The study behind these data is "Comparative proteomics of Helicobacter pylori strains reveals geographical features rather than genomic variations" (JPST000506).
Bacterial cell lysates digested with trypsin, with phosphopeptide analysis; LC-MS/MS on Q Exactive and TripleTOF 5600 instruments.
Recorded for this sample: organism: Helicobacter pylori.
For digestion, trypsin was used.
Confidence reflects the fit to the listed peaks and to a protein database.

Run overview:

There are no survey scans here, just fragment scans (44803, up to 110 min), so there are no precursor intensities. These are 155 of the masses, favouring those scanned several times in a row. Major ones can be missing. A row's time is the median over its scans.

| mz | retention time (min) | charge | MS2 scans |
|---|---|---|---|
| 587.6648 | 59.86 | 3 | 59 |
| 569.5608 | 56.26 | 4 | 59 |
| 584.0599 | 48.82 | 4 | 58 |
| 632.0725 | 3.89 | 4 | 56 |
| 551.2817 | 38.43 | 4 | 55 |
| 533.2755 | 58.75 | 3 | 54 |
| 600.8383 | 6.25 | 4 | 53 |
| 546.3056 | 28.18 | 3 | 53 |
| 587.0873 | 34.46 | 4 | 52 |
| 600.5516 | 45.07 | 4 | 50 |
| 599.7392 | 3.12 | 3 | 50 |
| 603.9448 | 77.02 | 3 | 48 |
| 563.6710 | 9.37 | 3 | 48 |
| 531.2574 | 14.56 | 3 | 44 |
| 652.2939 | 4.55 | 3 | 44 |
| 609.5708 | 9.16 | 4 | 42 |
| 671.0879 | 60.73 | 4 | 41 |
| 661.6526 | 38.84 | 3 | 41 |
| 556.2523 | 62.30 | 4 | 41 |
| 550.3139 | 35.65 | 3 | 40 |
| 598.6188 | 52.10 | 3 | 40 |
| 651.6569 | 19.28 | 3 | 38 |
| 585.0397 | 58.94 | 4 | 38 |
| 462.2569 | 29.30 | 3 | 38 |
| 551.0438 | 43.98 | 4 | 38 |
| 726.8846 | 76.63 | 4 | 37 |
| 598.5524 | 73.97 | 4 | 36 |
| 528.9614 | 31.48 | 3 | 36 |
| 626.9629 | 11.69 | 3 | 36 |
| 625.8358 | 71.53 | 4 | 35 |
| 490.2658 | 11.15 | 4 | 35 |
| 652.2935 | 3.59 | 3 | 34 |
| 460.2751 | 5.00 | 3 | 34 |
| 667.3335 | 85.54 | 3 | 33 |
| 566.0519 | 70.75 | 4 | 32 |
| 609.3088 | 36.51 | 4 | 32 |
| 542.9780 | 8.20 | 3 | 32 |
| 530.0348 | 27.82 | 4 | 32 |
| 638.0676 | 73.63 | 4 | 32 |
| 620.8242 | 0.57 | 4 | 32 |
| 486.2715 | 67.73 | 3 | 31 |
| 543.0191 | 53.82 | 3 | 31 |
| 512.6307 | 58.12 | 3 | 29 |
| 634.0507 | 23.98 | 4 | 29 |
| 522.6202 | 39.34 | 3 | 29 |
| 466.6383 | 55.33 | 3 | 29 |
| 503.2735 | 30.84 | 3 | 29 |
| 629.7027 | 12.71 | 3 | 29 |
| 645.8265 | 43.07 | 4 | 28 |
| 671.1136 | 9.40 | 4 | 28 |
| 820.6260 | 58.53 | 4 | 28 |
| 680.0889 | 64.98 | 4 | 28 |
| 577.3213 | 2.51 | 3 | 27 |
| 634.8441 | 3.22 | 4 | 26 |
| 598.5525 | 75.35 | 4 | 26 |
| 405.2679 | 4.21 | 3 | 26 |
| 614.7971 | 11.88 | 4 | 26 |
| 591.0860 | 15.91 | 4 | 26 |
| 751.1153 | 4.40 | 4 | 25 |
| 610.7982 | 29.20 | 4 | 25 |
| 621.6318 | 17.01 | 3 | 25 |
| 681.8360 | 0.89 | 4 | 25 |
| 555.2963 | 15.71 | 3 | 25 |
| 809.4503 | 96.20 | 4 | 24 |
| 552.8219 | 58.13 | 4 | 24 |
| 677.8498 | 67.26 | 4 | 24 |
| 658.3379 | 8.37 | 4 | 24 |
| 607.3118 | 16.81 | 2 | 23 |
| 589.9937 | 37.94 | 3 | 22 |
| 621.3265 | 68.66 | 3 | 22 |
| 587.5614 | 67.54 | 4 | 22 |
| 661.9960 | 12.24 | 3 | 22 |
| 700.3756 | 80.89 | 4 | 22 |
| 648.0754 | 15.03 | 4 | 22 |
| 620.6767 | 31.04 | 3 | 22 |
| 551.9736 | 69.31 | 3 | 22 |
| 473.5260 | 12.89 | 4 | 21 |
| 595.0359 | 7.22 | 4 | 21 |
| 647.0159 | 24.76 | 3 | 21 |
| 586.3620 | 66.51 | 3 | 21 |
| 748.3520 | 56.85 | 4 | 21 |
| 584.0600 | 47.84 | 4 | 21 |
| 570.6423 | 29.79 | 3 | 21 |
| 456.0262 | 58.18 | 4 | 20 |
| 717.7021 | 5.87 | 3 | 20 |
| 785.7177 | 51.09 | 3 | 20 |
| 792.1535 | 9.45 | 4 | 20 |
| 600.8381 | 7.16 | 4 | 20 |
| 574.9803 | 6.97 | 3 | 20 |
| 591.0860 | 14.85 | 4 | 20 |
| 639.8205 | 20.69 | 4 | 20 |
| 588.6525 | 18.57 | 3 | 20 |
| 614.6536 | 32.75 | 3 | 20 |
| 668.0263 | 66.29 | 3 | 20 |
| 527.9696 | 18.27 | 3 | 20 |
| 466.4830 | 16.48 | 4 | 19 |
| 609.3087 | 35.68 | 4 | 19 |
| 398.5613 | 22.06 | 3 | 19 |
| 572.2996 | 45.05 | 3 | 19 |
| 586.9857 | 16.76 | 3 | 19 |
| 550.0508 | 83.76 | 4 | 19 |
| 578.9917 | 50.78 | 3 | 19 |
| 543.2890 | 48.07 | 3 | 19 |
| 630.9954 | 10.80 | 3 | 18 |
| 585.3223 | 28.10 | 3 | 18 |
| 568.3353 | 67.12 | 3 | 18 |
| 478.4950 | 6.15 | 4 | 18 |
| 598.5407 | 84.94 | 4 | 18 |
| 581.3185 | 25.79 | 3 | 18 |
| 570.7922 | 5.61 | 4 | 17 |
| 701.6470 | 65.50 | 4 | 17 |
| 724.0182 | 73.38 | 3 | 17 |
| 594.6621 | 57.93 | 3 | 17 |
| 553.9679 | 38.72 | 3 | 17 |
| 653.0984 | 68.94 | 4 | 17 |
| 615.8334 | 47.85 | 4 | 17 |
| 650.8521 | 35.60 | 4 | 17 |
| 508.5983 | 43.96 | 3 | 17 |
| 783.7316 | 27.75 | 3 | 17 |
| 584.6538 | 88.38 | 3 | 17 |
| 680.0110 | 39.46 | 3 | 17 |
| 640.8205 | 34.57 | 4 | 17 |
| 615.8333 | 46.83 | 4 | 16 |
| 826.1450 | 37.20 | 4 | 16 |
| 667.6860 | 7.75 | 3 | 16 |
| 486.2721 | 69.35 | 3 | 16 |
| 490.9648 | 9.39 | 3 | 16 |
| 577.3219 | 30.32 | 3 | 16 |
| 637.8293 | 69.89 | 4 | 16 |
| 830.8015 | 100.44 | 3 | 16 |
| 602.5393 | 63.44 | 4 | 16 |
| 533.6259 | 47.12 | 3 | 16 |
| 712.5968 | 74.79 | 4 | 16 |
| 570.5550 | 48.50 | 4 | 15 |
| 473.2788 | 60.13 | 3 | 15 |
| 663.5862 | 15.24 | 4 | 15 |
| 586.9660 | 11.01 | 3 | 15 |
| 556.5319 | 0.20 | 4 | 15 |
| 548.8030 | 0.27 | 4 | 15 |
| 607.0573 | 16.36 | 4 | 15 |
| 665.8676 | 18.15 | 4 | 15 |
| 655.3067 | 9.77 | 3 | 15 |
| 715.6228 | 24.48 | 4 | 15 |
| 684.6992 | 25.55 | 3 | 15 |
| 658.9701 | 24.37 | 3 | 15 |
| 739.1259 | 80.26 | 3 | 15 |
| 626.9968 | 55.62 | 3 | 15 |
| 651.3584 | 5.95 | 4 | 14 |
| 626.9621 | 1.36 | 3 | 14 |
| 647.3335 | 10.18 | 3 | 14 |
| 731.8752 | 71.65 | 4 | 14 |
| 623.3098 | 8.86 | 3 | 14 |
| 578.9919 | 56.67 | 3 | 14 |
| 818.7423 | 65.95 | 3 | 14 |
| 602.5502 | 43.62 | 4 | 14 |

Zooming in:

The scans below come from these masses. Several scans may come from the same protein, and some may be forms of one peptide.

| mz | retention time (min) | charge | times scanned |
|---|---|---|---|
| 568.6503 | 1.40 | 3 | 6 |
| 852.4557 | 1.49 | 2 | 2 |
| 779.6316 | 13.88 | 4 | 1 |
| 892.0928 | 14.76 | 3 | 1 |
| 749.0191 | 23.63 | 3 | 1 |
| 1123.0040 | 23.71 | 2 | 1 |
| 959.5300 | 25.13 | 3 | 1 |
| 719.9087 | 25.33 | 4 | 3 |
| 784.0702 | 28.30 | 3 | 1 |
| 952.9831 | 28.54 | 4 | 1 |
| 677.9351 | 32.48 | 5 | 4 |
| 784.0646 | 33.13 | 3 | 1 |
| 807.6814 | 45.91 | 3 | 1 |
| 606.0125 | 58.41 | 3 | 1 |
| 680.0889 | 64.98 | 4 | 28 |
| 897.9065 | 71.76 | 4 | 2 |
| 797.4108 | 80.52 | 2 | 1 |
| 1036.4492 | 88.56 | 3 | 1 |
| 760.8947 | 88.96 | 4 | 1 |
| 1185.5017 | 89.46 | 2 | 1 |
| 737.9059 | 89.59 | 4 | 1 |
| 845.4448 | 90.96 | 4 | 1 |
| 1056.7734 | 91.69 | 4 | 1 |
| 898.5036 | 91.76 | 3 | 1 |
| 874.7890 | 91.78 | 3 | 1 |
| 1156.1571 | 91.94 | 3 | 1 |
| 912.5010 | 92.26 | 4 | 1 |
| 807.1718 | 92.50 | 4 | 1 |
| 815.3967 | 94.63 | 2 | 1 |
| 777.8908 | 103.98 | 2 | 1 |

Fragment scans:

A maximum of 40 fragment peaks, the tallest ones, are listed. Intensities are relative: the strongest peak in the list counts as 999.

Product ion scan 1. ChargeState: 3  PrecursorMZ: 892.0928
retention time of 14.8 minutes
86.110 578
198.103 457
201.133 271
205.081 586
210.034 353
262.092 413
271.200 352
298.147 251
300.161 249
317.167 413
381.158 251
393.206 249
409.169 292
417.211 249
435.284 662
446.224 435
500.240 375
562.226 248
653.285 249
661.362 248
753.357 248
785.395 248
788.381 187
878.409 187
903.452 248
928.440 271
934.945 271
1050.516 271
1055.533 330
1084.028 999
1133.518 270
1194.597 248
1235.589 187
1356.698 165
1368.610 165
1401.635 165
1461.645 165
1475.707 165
Assignments: 435.28: y3; 934.95: y17(2+); 1055.53: y20(2+); 1084.03: y21(2+); 1235.59: y24(2+); 262.09: b3; 409.17: b4; 1461.65: y13-17; 788.38: b9-18; 381.16: a4; 500.24: internal-DRVE
Possible sequences:
  M[Oxidation]GGFVGGAIGGYIGSEVGDRVEDFIR (0.90)
Source protein: Pantothenate kinase (ECC12_03925, A0A438PUA4)

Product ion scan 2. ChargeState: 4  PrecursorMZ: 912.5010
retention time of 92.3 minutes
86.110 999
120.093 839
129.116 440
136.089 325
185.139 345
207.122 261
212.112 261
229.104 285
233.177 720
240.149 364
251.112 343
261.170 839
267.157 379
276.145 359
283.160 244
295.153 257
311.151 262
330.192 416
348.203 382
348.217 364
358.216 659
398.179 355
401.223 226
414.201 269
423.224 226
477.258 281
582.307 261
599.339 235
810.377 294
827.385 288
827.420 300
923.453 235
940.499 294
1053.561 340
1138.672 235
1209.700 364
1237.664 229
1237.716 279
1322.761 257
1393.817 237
Assignments: 358.22: y3; 827.42: b7; 414.20: b7(2+); 940.50: b8; 1053.56: b9; 1237.72: b11; 810.38: b7-17; 923.45: b8-17; 1209.70: a11; 129.12: immonium R
Possible sequences:
  NNNTNIRLILAIALSFLFIALYSYFFQKPNK (0.60)
Source protein: Membrane protein insertase YidC (yidC, A0A7K1NZM4), if the peptide is right

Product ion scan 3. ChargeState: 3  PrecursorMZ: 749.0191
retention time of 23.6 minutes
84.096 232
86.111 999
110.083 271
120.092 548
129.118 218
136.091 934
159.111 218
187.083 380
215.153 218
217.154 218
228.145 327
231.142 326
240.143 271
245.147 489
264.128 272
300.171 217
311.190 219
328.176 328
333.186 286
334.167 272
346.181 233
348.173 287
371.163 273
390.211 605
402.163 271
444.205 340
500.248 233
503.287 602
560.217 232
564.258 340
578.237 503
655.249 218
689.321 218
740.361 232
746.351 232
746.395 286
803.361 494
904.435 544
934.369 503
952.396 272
Assignments: 333.19: y3; 390.21: y4; 503.29: y5; 689.32: y7; 746.35: y8; 803.36: y9; 904.44: y10; 346.18: b3; 564.26: b5; 952.40: b8; 187.08: y4-17(2+); 444.21: y10-17(2+); 500.25: y11-18(2+); 328.18: b3-18; 934.37: b8-18; 578.24: internal-PFMSD
Possible sequences:
  TPFMSDWSYLITGGGEIGGEK (0.99)
Source protein: Lipopolysaccharide biosynthesis protein (BCM300_01465, A0A238GXD0)

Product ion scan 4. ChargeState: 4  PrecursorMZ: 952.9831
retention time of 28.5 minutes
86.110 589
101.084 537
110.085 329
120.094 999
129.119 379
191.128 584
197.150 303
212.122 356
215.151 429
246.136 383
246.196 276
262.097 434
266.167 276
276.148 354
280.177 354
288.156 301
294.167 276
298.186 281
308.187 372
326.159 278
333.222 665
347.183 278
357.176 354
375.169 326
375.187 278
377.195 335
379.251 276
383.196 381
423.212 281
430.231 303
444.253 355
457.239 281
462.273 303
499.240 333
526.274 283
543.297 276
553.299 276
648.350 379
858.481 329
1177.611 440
Assignments: 333.22: y3; 462.27: y4; 648.35: y6; 858.48: y8; 1177.61: y11; 347.18: b3; 444.25: y4-18; 543.30: b5-18; 288.16: internal-TSV; 375.17: internal-ITC[Carbamidomethyl]
Possible sequences:
  AFQTLGVFGTSVITC[Carbamidomethyl]ITAQNTQGVHGVYPLSVESVK (0.60)
Source protein: hydroxymethylpyrimidine kinase (BCM300_00889, A0A238GVG5), if the peptide is right

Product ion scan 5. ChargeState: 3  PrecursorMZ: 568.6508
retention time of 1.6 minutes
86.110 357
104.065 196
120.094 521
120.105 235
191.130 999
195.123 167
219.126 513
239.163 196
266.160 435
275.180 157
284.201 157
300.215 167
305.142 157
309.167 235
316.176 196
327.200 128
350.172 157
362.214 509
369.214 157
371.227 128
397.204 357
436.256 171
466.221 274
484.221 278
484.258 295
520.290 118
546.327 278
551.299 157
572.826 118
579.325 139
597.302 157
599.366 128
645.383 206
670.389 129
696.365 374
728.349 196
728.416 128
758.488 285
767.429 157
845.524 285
Assignments: 275.18: y2; 362.21: y3; 546.33: y5; 645.38: y6; 758.49: y7; 845.52: y8; 572.83: y11(2+); 728.42: b7; 371.23: y7-17(2+)
Possible sequences:
  AFMLPPAMSLVALSQK (0.90)
Source protein: Alanine--glyoxylate aminotransferase family protein (RGC63_05475, A0AAW9KPM9)

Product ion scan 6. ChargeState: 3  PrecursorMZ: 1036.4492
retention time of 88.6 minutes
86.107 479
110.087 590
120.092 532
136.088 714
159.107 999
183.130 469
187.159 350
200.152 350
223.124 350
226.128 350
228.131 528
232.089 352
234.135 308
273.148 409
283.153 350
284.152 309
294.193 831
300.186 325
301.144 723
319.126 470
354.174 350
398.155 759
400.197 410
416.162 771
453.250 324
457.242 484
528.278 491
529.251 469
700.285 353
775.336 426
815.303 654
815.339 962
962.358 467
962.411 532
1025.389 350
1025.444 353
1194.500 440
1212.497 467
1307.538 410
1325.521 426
Assignments: 457.24: y3; 528.28: y4; 775.34: y6; 1025.44: y8; 416.16: b3; 529.25: b4; 700.29: b6; 815.34: b7; 962.41: b8; 1212.50: b10; 398.16: b3-18; 1194.50: b10-18; 1307.54: b11-18
Possible sequences:
  HYDLGNDFYSIWLDETLSYSC[Carbamidomethyl]AYFK (0.90)
Source protein: Class I SAM-dependent methyltransferase (F7209_04370, A0ABD6HIG3)

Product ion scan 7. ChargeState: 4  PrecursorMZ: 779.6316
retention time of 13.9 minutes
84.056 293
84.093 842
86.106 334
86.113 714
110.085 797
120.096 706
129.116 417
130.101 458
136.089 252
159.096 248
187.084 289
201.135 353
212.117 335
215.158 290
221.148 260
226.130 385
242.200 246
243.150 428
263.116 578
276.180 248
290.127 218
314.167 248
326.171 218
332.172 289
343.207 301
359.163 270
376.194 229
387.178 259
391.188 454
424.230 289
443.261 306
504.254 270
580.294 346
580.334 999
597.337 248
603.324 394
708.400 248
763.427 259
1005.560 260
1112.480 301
Assignments: nothing assigned
Possible sequences: none found

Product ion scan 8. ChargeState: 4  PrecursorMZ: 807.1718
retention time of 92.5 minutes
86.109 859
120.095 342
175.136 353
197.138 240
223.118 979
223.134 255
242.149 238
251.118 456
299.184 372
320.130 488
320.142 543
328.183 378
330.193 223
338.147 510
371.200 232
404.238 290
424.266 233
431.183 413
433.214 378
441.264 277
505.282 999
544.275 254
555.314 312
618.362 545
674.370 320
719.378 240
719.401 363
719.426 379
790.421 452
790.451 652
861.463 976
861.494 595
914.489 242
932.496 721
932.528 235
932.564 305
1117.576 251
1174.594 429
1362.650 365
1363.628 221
Assignments: 404.24: y4; 505.28: y5; 618.36: y6; 719.40: y7; 790.45: y8; 861.49: y9; 932.53: y10; 1117.58: y12; 1174.59: y13; 1362.65: y15; 338.15: b3; 330.19: y3-17; 914.49: y10-18; 320.13: b3-18; 433.21: b4-18; 674.37: b7-18; 223.12: a2; 242.15: internal-LGA
Possible sequences:
  SYSILGAMIGLGIAAFGGAIGMGNAAAATITGTAR (0.90)
Source protein: ATP synthase subunit c (atpE, P56087)

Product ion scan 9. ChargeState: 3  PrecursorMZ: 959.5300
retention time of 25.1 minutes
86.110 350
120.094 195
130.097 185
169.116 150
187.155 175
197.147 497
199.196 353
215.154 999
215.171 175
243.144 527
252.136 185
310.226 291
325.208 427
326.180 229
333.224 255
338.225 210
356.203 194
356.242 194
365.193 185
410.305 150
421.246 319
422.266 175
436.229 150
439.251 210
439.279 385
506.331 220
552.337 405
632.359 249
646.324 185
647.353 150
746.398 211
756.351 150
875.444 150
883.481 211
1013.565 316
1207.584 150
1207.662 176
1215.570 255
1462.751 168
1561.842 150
Assignments: 333.22: y3; 632.36: y5; 746.40: y6; 1013.57: y9; 1207.66: y11; 356.20: b3; 365.19: y6-17(2+); 421.25: y7-18(2+); 439.25: b4-18; 552.34: b5-18
Possible sequences:
  ELLTIIIQNPLNIGHGHGPLNLWSVK (0.60)
Source protein: a variant or close relative of hydroxymethylpyrimidine kinase (BCM300_00889, A0A238GVG5), if the peptide is right

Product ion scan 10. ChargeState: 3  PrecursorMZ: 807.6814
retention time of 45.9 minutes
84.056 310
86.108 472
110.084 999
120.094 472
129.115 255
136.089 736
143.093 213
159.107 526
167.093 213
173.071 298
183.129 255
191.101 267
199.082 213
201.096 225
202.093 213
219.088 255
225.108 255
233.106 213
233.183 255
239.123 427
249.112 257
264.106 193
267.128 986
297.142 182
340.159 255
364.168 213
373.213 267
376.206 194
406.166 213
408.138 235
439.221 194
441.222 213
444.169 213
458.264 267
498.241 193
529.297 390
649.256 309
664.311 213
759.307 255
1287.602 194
Assignments: 340.16: b3; 441.22: b4; 498.24: b5
Possible sequences:
  QNPTGYSYDYSDNQAGTYYLT (0.60)
  MVNPASKDNESNNENDNENGTK (0.05)
Different peptides fit this precursor.
Source protein: Toxin (DD751_05255, A0A496H408), if the peptide is right

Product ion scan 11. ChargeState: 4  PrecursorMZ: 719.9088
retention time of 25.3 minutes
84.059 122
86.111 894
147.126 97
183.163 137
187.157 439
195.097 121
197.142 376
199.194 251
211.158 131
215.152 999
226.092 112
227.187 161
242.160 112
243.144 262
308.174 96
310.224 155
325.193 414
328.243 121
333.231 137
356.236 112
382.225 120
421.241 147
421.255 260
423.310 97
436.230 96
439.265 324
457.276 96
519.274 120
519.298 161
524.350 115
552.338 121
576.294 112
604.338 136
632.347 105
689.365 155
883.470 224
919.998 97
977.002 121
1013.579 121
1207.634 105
Assignments: 519.30: y4; 1013.58: y9; 1207.63: y11; 604.34: y11(2+); 920.00: y17(2+); 977.00: y18(2+); 457.28: b4; 308.17: y5-17(2+); 421.26: y7-18(2+); 439.27: b4-18; 552.34: b5-18; 325.19: internal-NPL; 632.35: internal-PLNIGH
Possible sequences:
  ELLTIIIQNPLNIGHGHGPLNLWSVK (0.60)
Source protein: a variant or close relative of hydroxymethylpyrimidine kinase (BCM300_00889, A0A238GVG5), if the peptide is right

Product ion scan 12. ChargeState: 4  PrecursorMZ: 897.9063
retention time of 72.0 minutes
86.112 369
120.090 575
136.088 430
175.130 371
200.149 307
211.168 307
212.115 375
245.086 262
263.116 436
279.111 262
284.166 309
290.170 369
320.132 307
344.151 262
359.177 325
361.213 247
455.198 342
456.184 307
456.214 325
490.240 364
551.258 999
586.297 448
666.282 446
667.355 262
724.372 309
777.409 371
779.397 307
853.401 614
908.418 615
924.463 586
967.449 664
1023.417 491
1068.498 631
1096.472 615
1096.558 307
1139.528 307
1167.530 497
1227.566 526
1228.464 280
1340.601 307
Assignments: 551.26: y4; 666.28: y5; 779.40: y6; 908.42: y7; 1023.42: y8; 1227.57: y10; 1340.60: y11; 667.36: b5; 724.37: b6; 853.40: b7; 967.45: b8; 1096.47: b9; 1167.53: b10; 1068.50: a9; 1139.53: a10; 586.30: internal-PNFNL
Possible sequences:
  RVFYTGENEAPNFNLFDYAIGFDELDFNDR (0.90)
Source protein: Alpha-(1,3)-fucosyltransferase (AA973_04770, A0A1A9H8Y7)

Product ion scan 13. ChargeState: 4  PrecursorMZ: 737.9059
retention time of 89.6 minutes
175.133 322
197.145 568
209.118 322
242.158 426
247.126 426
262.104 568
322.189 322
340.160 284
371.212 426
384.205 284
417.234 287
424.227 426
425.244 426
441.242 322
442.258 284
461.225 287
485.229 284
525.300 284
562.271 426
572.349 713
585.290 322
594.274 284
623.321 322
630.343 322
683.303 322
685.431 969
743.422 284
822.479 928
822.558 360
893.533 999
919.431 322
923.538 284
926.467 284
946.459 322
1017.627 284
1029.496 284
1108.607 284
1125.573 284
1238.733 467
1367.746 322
Assignments: 572.35: y5; 685.43: y6; 822.48: y7; 893.53: y8; 1238.73: y11; 1367.75: y12; 630.34: b6; 743.42: b7; 442.26: y4-17; 923.54: b9-18; 1108.61: b11-18; 322.19: internal-AHL; 485.23: internal-PTANT
Possible sequences:
  GIVVM[Oxidation]NIPTANTIAAVELTMAHLINAVR (0.90)
Source protein: D-3-phosphoglycerate dehydrogenase (B0X64_05685, A0A2A6UXH4)

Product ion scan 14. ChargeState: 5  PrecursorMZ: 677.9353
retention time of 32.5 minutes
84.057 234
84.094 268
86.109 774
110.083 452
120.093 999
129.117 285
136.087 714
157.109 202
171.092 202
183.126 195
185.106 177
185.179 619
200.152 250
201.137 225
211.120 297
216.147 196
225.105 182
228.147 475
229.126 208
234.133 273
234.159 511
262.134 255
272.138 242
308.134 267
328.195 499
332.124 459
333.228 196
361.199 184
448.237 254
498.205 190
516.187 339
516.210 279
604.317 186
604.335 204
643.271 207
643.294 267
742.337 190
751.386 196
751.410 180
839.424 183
Assignments: 448.24: y4; 604.34: y6; 751.41: y7; 328.20: b3; 751.39: y14-17(2+)
Possible sequences:
  VIDMSSGYLNLNFVEPSSEDIVHSFGVDVSK as its M+1 isotope (0.35)
  VIDMSSGYLN[Deamidated]LNFVEPSSEDIVHSFGVDVSK (0.10)
  VIDMSSGYLNLN[Deamidated]FVEPSSEDIVHSFGVDVSK (0.10)
Source protein: a variant or close relative of Neuraminyllactose-binding hemagglutinin (BB406_06005, A0A2A6YJI0), if the peptide is right

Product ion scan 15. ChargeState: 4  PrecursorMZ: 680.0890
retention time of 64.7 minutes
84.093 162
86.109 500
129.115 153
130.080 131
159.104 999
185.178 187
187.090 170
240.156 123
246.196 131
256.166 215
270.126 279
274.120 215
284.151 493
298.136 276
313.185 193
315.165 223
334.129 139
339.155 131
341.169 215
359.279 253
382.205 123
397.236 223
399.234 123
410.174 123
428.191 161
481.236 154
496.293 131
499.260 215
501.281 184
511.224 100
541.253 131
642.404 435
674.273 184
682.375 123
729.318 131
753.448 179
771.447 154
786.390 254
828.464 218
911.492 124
Assignments: 359.28: y3; 642.40: y5; 828.46: y7; 771.45: b8; 313.19: y5-17(2+); 753.45: y6-18; 911.49: y8-64
Possible sequences:
  IVSADATIWQMPGWWM[Oxidation]GEPWIVK (0.40)
  IVSADATIWQM[Oxidation]PGWWMGEPWIVK (0.20)
Same sequence; the site is what is uncertain.
Source protein: a variant or close relative of NADPH quinone reductase MdaB (DD776_03470, A0A496JCI7), if the peptide is right

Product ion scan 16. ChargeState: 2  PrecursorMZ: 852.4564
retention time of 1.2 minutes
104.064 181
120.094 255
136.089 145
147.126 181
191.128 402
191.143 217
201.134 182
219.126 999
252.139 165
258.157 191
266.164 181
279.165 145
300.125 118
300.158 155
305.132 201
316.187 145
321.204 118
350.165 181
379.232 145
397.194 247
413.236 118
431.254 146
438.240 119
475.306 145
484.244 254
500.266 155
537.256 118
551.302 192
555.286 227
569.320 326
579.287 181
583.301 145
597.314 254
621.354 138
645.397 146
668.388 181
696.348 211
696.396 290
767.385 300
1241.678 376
Assignments: 475.31: y4; 645.40: y6; 1241.68: y12; 621.35: y12(2+); 350.17: b3
Possible sequences:
  AFMLPPAMSLVALSQK (0.90)
Source protein: Alanine--glyoxylate aminotransferase family protein (RGC63_05475, A0AAW9KPM9)

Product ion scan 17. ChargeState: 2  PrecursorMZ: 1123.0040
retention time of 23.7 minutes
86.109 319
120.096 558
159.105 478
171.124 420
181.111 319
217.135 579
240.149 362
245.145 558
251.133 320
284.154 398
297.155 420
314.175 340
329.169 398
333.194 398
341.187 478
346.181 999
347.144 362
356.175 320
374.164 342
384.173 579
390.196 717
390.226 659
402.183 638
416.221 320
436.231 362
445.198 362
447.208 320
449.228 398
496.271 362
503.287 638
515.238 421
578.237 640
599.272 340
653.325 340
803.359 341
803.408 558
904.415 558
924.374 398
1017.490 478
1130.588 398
Same neutral mass as scan 3, at another charge and at about the same time. The peaks in common include that scan's b3, y5 and y10.
Assignments: 390.20: y4; 503.29: y5; 803.41: y9; 904.42: y10; 1017.49: y11; 1130.59: y12; 346.18: b3
Possible sequences:
  TPFMSDWSYLITGGGEIGGEK (0.90)
Source protein: Lipopolysaccharide biosynthesis protein (BCM300_01465, A0A238GXD0)

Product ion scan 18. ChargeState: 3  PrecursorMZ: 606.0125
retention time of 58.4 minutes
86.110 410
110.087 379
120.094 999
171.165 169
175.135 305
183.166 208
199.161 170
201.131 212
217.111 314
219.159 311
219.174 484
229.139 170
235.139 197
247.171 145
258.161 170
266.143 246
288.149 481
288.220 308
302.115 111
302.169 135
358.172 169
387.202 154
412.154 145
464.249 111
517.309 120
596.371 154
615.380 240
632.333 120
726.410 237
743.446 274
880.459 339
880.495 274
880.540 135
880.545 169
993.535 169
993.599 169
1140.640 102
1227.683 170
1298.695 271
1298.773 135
Assignments: 615.38: y5; 743.45: y6; 880.50: y7; 993.60: y8; 1140.64: y9; 1227.68: y10; 1298.70: y11; 726.41: y6-17; 229.14: b2-18; 387.20: b4-18
Possible sequences:
  VFSAIASFLHQVVELR (0.90)
Source protein: NADH-quinone oxidoreductase subunit L (BB413_04355, A0A2A6XGY8)

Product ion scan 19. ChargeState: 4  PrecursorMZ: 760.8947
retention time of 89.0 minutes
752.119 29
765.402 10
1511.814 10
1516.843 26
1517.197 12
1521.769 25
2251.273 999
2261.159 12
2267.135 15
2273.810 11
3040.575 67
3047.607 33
Assignments: nothing assigned
Possible sequences: no confident match

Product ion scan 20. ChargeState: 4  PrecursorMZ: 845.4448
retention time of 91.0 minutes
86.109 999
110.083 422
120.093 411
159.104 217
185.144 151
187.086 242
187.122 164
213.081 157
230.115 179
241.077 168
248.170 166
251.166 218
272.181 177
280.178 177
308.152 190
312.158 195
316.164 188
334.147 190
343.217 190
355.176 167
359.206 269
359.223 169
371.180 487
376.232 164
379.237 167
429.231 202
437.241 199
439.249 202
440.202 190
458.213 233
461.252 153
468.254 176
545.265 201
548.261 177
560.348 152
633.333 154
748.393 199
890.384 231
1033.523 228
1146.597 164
Assignments: 248.17: y2; 376.23: y3; 560.35: y5; 1033.52: y10; 1146.60: y11; 371.18: b3; 458.21: b4; 890.38: b8; 359.21: y3-17; 440.20: b4-18; 334.15: internal-GEF; 437.24: internal-WIH
Possible sequences:
  C[Carbamidomethyl]PISVGEFIIEWIHITHSIIDSSALAIQTK (0.90)
Source protein: Ribonuclease J (rnj, P56185)

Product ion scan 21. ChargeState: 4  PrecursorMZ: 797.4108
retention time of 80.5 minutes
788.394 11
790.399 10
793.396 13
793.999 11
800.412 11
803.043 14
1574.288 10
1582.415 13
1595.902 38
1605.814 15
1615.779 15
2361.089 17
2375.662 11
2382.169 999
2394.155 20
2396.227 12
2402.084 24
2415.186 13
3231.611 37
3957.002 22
Assignments: nothing assigned
Possible sequences: no confident match

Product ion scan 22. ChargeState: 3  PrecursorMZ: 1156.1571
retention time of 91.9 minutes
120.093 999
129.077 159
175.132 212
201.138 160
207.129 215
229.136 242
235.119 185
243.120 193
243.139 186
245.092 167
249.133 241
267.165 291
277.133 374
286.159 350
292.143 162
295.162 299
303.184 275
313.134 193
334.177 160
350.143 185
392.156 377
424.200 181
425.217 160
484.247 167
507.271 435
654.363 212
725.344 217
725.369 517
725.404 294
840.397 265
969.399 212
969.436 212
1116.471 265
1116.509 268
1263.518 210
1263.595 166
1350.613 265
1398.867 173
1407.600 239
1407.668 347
Assignments: 303.18: y3; 507.27: y5; 725.37: y7; 840.40: y8; 969.44: y9; 1116.51: y10; 1263.60: y11; 1350.61: y12; 1407.60: y13; 484.25: b5; 229.14: y2-17; 286.16: y3-17
Possible sequences:
  GLNQAGTSQSDFSDFFEDLGSFFEDAFGFGAR (0.90)
Source protein: Chaperone protein DnaJ (dnaJ, A0AB37V050)

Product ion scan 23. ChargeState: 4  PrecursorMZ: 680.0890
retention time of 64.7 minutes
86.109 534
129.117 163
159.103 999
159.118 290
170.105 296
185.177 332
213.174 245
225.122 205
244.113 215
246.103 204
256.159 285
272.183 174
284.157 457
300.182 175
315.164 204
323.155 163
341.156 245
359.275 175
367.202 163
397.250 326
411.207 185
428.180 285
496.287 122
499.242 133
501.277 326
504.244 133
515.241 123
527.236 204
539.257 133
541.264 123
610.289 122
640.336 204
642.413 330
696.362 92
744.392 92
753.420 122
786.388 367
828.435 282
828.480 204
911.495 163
Assignments: 359.28: y3; 642.41: y5; 828.48: y7; 300.18: b3; 911.50: y8-64; 640.34: b7-18; 753.42: b8-18
Possible sequences:
  IVSADATIWQMPGWWM[Oxidation]GEPWIVK (0.40)
  IVSADATIWQM[Oxidation]PGWWMGEPWIVK (0.20)
Same sequence; the site is what is uncertain.
Source protein: a variant or close relative of NADPH quinone reductase MdaB (DD776_03470, A0A496JCI7), if the peptide is right

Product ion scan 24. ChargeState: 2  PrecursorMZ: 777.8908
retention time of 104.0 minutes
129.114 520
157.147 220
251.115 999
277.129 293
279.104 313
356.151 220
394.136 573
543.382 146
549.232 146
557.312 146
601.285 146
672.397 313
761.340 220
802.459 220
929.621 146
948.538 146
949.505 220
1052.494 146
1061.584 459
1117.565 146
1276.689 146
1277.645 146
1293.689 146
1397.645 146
Assignments: nothing assigned
Possible sequences: no reliable match

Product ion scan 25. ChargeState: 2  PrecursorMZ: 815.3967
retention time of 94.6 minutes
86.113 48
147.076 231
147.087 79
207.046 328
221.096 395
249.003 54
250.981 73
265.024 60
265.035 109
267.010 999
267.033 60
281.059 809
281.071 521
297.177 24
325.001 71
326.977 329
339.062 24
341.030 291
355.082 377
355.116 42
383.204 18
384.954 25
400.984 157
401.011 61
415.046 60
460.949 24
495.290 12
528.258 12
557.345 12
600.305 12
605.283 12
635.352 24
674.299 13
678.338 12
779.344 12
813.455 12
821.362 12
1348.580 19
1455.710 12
Assignments: nothing assigned
Possible sequences: unidentified

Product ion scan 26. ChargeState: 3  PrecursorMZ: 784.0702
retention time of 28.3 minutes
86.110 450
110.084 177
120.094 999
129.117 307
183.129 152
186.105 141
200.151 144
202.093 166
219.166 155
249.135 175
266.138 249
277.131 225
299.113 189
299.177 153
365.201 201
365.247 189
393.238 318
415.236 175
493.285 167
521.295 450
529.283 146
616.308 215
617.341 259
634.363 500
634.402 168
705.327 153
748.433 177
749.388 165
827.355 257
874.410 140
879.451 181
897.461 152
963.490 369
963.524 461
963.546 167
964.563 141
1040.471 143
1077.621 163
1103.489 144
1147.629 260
Assignments: 827.36: y7; 1103.49: y9; 393.24: b4; 521.30: b5; 634.36: b6; 963.52: b9; 1147.63: b11; 277.13: y2-17; 415.24: y4-64; 616.31: y6-64; 617.34: b6-17; 493.29: a5
Possible sequences:
  GVVHQLITDLAVFEFSNNAM[Oxidation]K as its M+1 isotope (0.80)
  GVVHQLITDLAVFEFSDNAM[Oxidation]K (0.05)
Different peptides fit this precursor.
Source protein: Succinyl-CoA:3-ketoacid coenzyme A transferase subunit B (F7218_07415, A0A7K1P2N7), if the peptide is right

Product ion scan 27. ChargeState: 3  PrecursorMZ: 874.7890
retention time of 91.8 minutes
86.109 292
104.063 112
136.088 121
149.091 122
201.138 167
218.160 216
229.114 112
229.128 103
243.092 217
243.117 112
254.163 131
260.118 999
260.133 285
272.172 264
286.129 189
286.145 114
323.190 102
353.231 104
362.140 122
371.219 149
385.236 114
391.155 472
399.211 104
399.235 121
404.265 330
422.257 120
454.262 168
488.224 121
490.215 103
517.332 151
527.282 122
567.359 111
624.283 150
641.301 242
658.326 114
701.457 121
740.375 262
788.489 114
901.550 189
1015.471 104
Assignments: 404.27: y4; 517.33: y5; 701.46: y7; 788.49: y8; 901.55: y9; 391.16: b3; 490.22: b4; 399.21: internal-PMGL; 641.30: internal-PMGLQN
Possible sequences:
  MQMVPMGLQNVYESIISAILSVAK (0.90)
Source protein: ATP synthase subunit a (atpB, P56085)

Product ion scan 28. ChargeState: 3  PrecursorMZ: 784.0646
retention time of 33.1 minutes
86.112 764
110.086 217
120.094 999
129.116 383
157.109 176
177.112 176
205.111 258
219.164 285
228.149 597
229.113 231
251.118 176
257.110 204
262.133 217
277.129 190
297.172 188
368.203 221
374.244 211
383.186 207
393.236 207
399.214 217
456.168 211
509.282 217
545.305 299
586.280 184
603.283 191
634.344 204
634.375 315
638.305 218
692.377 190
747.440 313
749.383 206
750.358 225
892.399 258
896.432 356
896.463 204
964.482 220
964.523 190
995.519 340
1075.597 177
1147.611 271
Assignments: 393.24: b4; 634.38: b6; 747.44: b7; 1147.61: b11; 277.13: y2-17
Possible sequences:
  GVVHQLITDLAVFEFSDNAM[Oxidation]K (0.60)
Source protein: Succinyl-CoA:3-ketoacid coenzyme A transferase subunit B (F7218_07415, A0A7K1P2N7) (or a close relative), if the peptide is right

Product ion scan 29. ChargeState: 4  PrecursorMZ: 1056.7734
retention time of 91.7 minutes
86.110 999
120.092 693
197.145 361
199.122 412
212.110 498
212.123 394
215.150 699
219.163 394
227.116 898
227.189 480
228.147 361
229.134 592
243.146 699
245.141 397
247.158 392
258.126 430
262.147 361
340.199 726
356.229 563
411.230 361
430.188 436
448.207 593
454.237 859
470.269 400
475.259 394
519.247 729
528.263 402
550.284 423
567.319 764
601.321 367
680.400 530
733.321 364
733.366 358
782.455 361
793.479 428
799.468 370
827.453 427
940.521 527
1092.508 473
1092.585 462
Assignments: 262.15: y2; 448.21: y4; 519.25: y5; 733.32: y7; 1092.59: y10; 601.32: b5; 827.45: b7; 940.52: b8; 430.19: y4-18; 227.12: b2-18; 454.24: b4-18; 799.47: a7; 411.23: internal-PELA; 470.27: internal-NLEL; 475.26: internal-FVID; 567.32: internal-PNLEL; 680.40: internal-PNLELL
Possible sequences:
  FPNLELLLIESGGDNLSATFNPELADFTIFVIDVAEGDK (0.60)
Source protein: Urease accessory protein UreG (ureG, Q9ZMZ7), if the peptide is right

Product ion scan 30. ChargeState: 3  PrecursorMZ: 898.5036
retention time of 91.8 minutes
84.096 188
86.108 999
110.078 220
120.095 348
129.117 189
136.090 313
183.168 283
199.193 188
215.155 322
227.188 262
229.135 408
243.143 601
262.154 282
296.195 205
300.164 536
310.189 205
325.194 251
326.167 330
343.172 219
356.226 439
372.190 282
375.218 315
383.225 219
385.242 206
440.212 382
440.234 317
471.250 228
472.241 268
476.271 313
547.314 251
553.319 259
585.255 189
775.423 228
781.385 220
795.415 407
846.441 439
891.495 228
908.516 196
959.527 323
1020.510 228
Assignments: 375.22: y3; 476.27: y4; 547.31: y5; 775.42: y7; 846.44: y8; 959.53: y9; 326.17: b3; 553.32: b5; 781.39: b7; 471.25: y9-18(2+); 440.21: internal-DPLN
Possible sequences:
  IDPLNDIEIIELELILADIATLDK as its M+1 isotope (0.80)
  IDPLN[Deamidated]DIEIIELELILADIATLDK (0.05)
A deamidated peptide is hard to tell from a heavier isotope of the unmodified one.
Source protein: Ribosome-binding ATPase YchF (ychF, A0A1Q9J8R5)

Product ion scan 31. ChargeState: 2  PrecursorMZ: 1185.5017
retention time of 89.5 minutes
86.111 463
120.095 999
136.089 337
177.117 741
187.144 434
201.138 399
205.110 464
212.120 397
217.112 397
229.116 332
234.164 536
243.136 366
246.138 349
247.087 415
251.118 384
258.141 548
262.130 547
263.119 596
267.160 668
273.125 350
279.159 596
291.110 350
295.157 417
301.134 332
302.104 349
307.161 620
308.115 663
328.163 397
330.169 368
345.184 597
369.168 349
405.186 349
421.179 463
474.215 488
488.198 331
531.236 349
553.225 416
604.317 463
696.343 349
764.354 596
Assignments: 604.32: y5; 764.35: y6; 217.11: y2-17; 345.18: y3-18; 474.22: y4-17
Possible sequences:
  GFMDFFNSVDADIFC[Carbamidomethyl]IQESK (0.60)
Source protein: Exodeoxyribonuclease III (HGK51_07370, A0ABD7CEL7), if the peptide is right

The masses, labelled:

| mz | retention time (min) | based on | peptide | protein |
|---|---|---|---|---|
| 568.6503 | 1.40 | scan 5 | AFMLPPAMSLVALSQK | Alanine--glyoxylate aminotransferase family protein (A0AAW9KPM9) |
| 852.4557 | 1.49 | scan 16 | AFMLPPAMSLVALSQK | Alanine--glyoxylate aminotransferase family protein (A0AAW9KPM9) |
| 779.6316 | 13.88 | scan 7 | no label | - |
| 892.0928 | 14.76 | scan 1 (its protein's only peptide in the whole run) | M[Oxidation]GGFVGGAIGGYIGSEVGDRVEDFIR | Pantothenate kinase (A0A438PUA4) (rests on one peptide) |
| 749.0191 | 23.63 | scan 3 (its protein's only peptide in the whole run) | TPFMSDWSYLITGGGEIGGEK | Lipopolysaccharide biosynthesis protein (A0A238GXD0) (rests on one peptide) |
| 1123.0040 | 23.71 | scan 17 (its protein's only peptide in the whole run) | TPFMSDWSYLITGGGEIGGEK | Lipopolysaccharide biosynthesis protein (A0A238GXD0) (rests on one peptide) |
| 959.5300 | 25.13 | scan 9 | ELLTIIIQNPLNIGHGHGPLNLWSVK (uncertain) | a variant or close relative of hydroxymethylpyrimidine kinase (A0A238GVG5), if the peptide is right |
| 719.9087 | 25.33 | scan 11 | ELLTIIIQNPLNIGHGHGPLNLWSVK (uncertain) | a variant or close relative of hydroxymethylpyrimidine kinase (A0A238GVG5), if the peptide is right |
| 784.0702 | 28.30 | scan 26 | GVVHQLITDLAVFEFSNNAM[Oxidation]K as its M+1 isotope (uncertain) | Succinyl-CoA:3-ketoacid coenzyme A transferase subunit B (A0A7K1P2N7), if the peptide is right |
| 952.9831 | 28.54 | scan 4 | AFQTLGVFGTSVITC[Carbamidomethyl]ITAQNTQGVHGVYPLSVESVK (uncertain) | hydroxymethylpyrimidine kinase (A0A238GVG5), if the peptide is right |
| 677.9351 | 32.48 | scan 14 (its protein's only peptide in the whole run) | VIDMSSGYLNLNFVEPSSEDIVHSFGVDVSK as its M+1 isotope (only a guess) | a variant or close relative of Neuraminyllactose-binding hemagglutinin (A0A2A6YJI0), if the peptide is right (rests on one peptide) |
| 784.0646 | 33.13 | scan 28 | GVVHQLITDLAVFEFSDNAM[Oxidation]K (uncertain) | Succinyl-CoA:3-ketoacid coenzyme A transferase subunit B (A0A7K1P2N7) (or a close relative), if the peptide is right |
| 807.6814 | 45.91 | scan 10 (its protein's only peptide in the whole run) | QNPTGYSYDYSDNQAGTYYLT (uncertain) | Toxin (A0A496H408), if the peptide is right (rests on one peptide) |
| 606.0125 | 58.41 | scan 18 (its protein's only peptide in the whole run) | VFSAIASFLHQVVELR | NADH-quinone oxidoreductase subunit L (A0A2A6XGY8) (rests on one peptide) |
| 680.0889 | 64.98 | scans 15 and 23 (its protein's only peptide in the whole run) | IVSADATIWQMPGWWM[Oxidation]GEPWIVK (only a guess) | a variant or close relative of NADPH quinone reductase MdaB (A0A496JCI7), if the peptide is right (rests on one peptide) |
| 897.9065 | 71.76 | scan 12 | RVFYTGENEAPNFNLFDYAIGFDELDFNDR | Alpha-(1,3)-fucosyltransferase (A0A1A9H8Y7) |
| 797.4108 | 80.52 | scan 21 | no label | - |
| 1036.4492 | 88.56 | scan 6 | HYDLGNDFYSIWLDETLSYSC[Carbamidomethyl]AYFK | Class I SAM-dependent methyltransferase (A0ABD6HIG3) |
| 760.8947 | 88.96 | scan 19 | no label | - |
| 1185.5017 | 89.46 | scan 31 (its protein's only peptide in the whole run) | GFMDFFNSVDADIFC[Carbamidomethyl]IQESK (uncertain) | Exodeoxyribonuclease III (A0ABD7CEL7), if the peptide is right (rests on one peptide) |
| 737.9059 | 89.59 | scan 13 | GIVVM[Oxidation]NIPTANTIAAVELTMAHLINAVR | D-3-phosphoglycerate dehydrogenase (A0A2A6UXH4) |
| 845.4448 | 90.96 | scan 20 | C[Carbamidomethyl]PISVGEFIIEWIHITHSIIDSSALAIQTK | rnj |
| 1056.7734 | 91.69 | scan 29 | FPNLELLLIESGGDNLSATFNPELADFTIFVIDVAEGDK (uncertain) | ureG, if the peptide is right |
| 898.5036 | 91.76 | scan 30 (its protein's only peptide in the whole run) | IDPLNDIEIIELELILADIATLDK as its M+1 isotope (uncertain) | ychF (rests on one peptide) |
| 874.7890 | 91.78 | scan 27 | MQMVPMGLQNVYESIISAILSVAK | atpB |
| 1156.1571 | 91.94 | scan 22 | GLNQAGTSQSDFSDFFEDLGSFFEDAFGFGAR | dnaJ |
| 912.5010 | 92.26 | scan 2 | NNNTNIRLILAIALSFLFIALYSYFFQKPNK (uncertain) | yidC, if the peptide is right |
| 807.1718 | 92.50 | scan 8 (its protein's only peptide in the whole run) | SYSILGAMIGLGIAAFGGAIGMGNAAAATITGTAR | atpE (rests on one peptide) |
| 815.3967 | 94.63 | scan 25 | no label | - |
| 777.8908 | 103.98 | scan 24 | no label | - |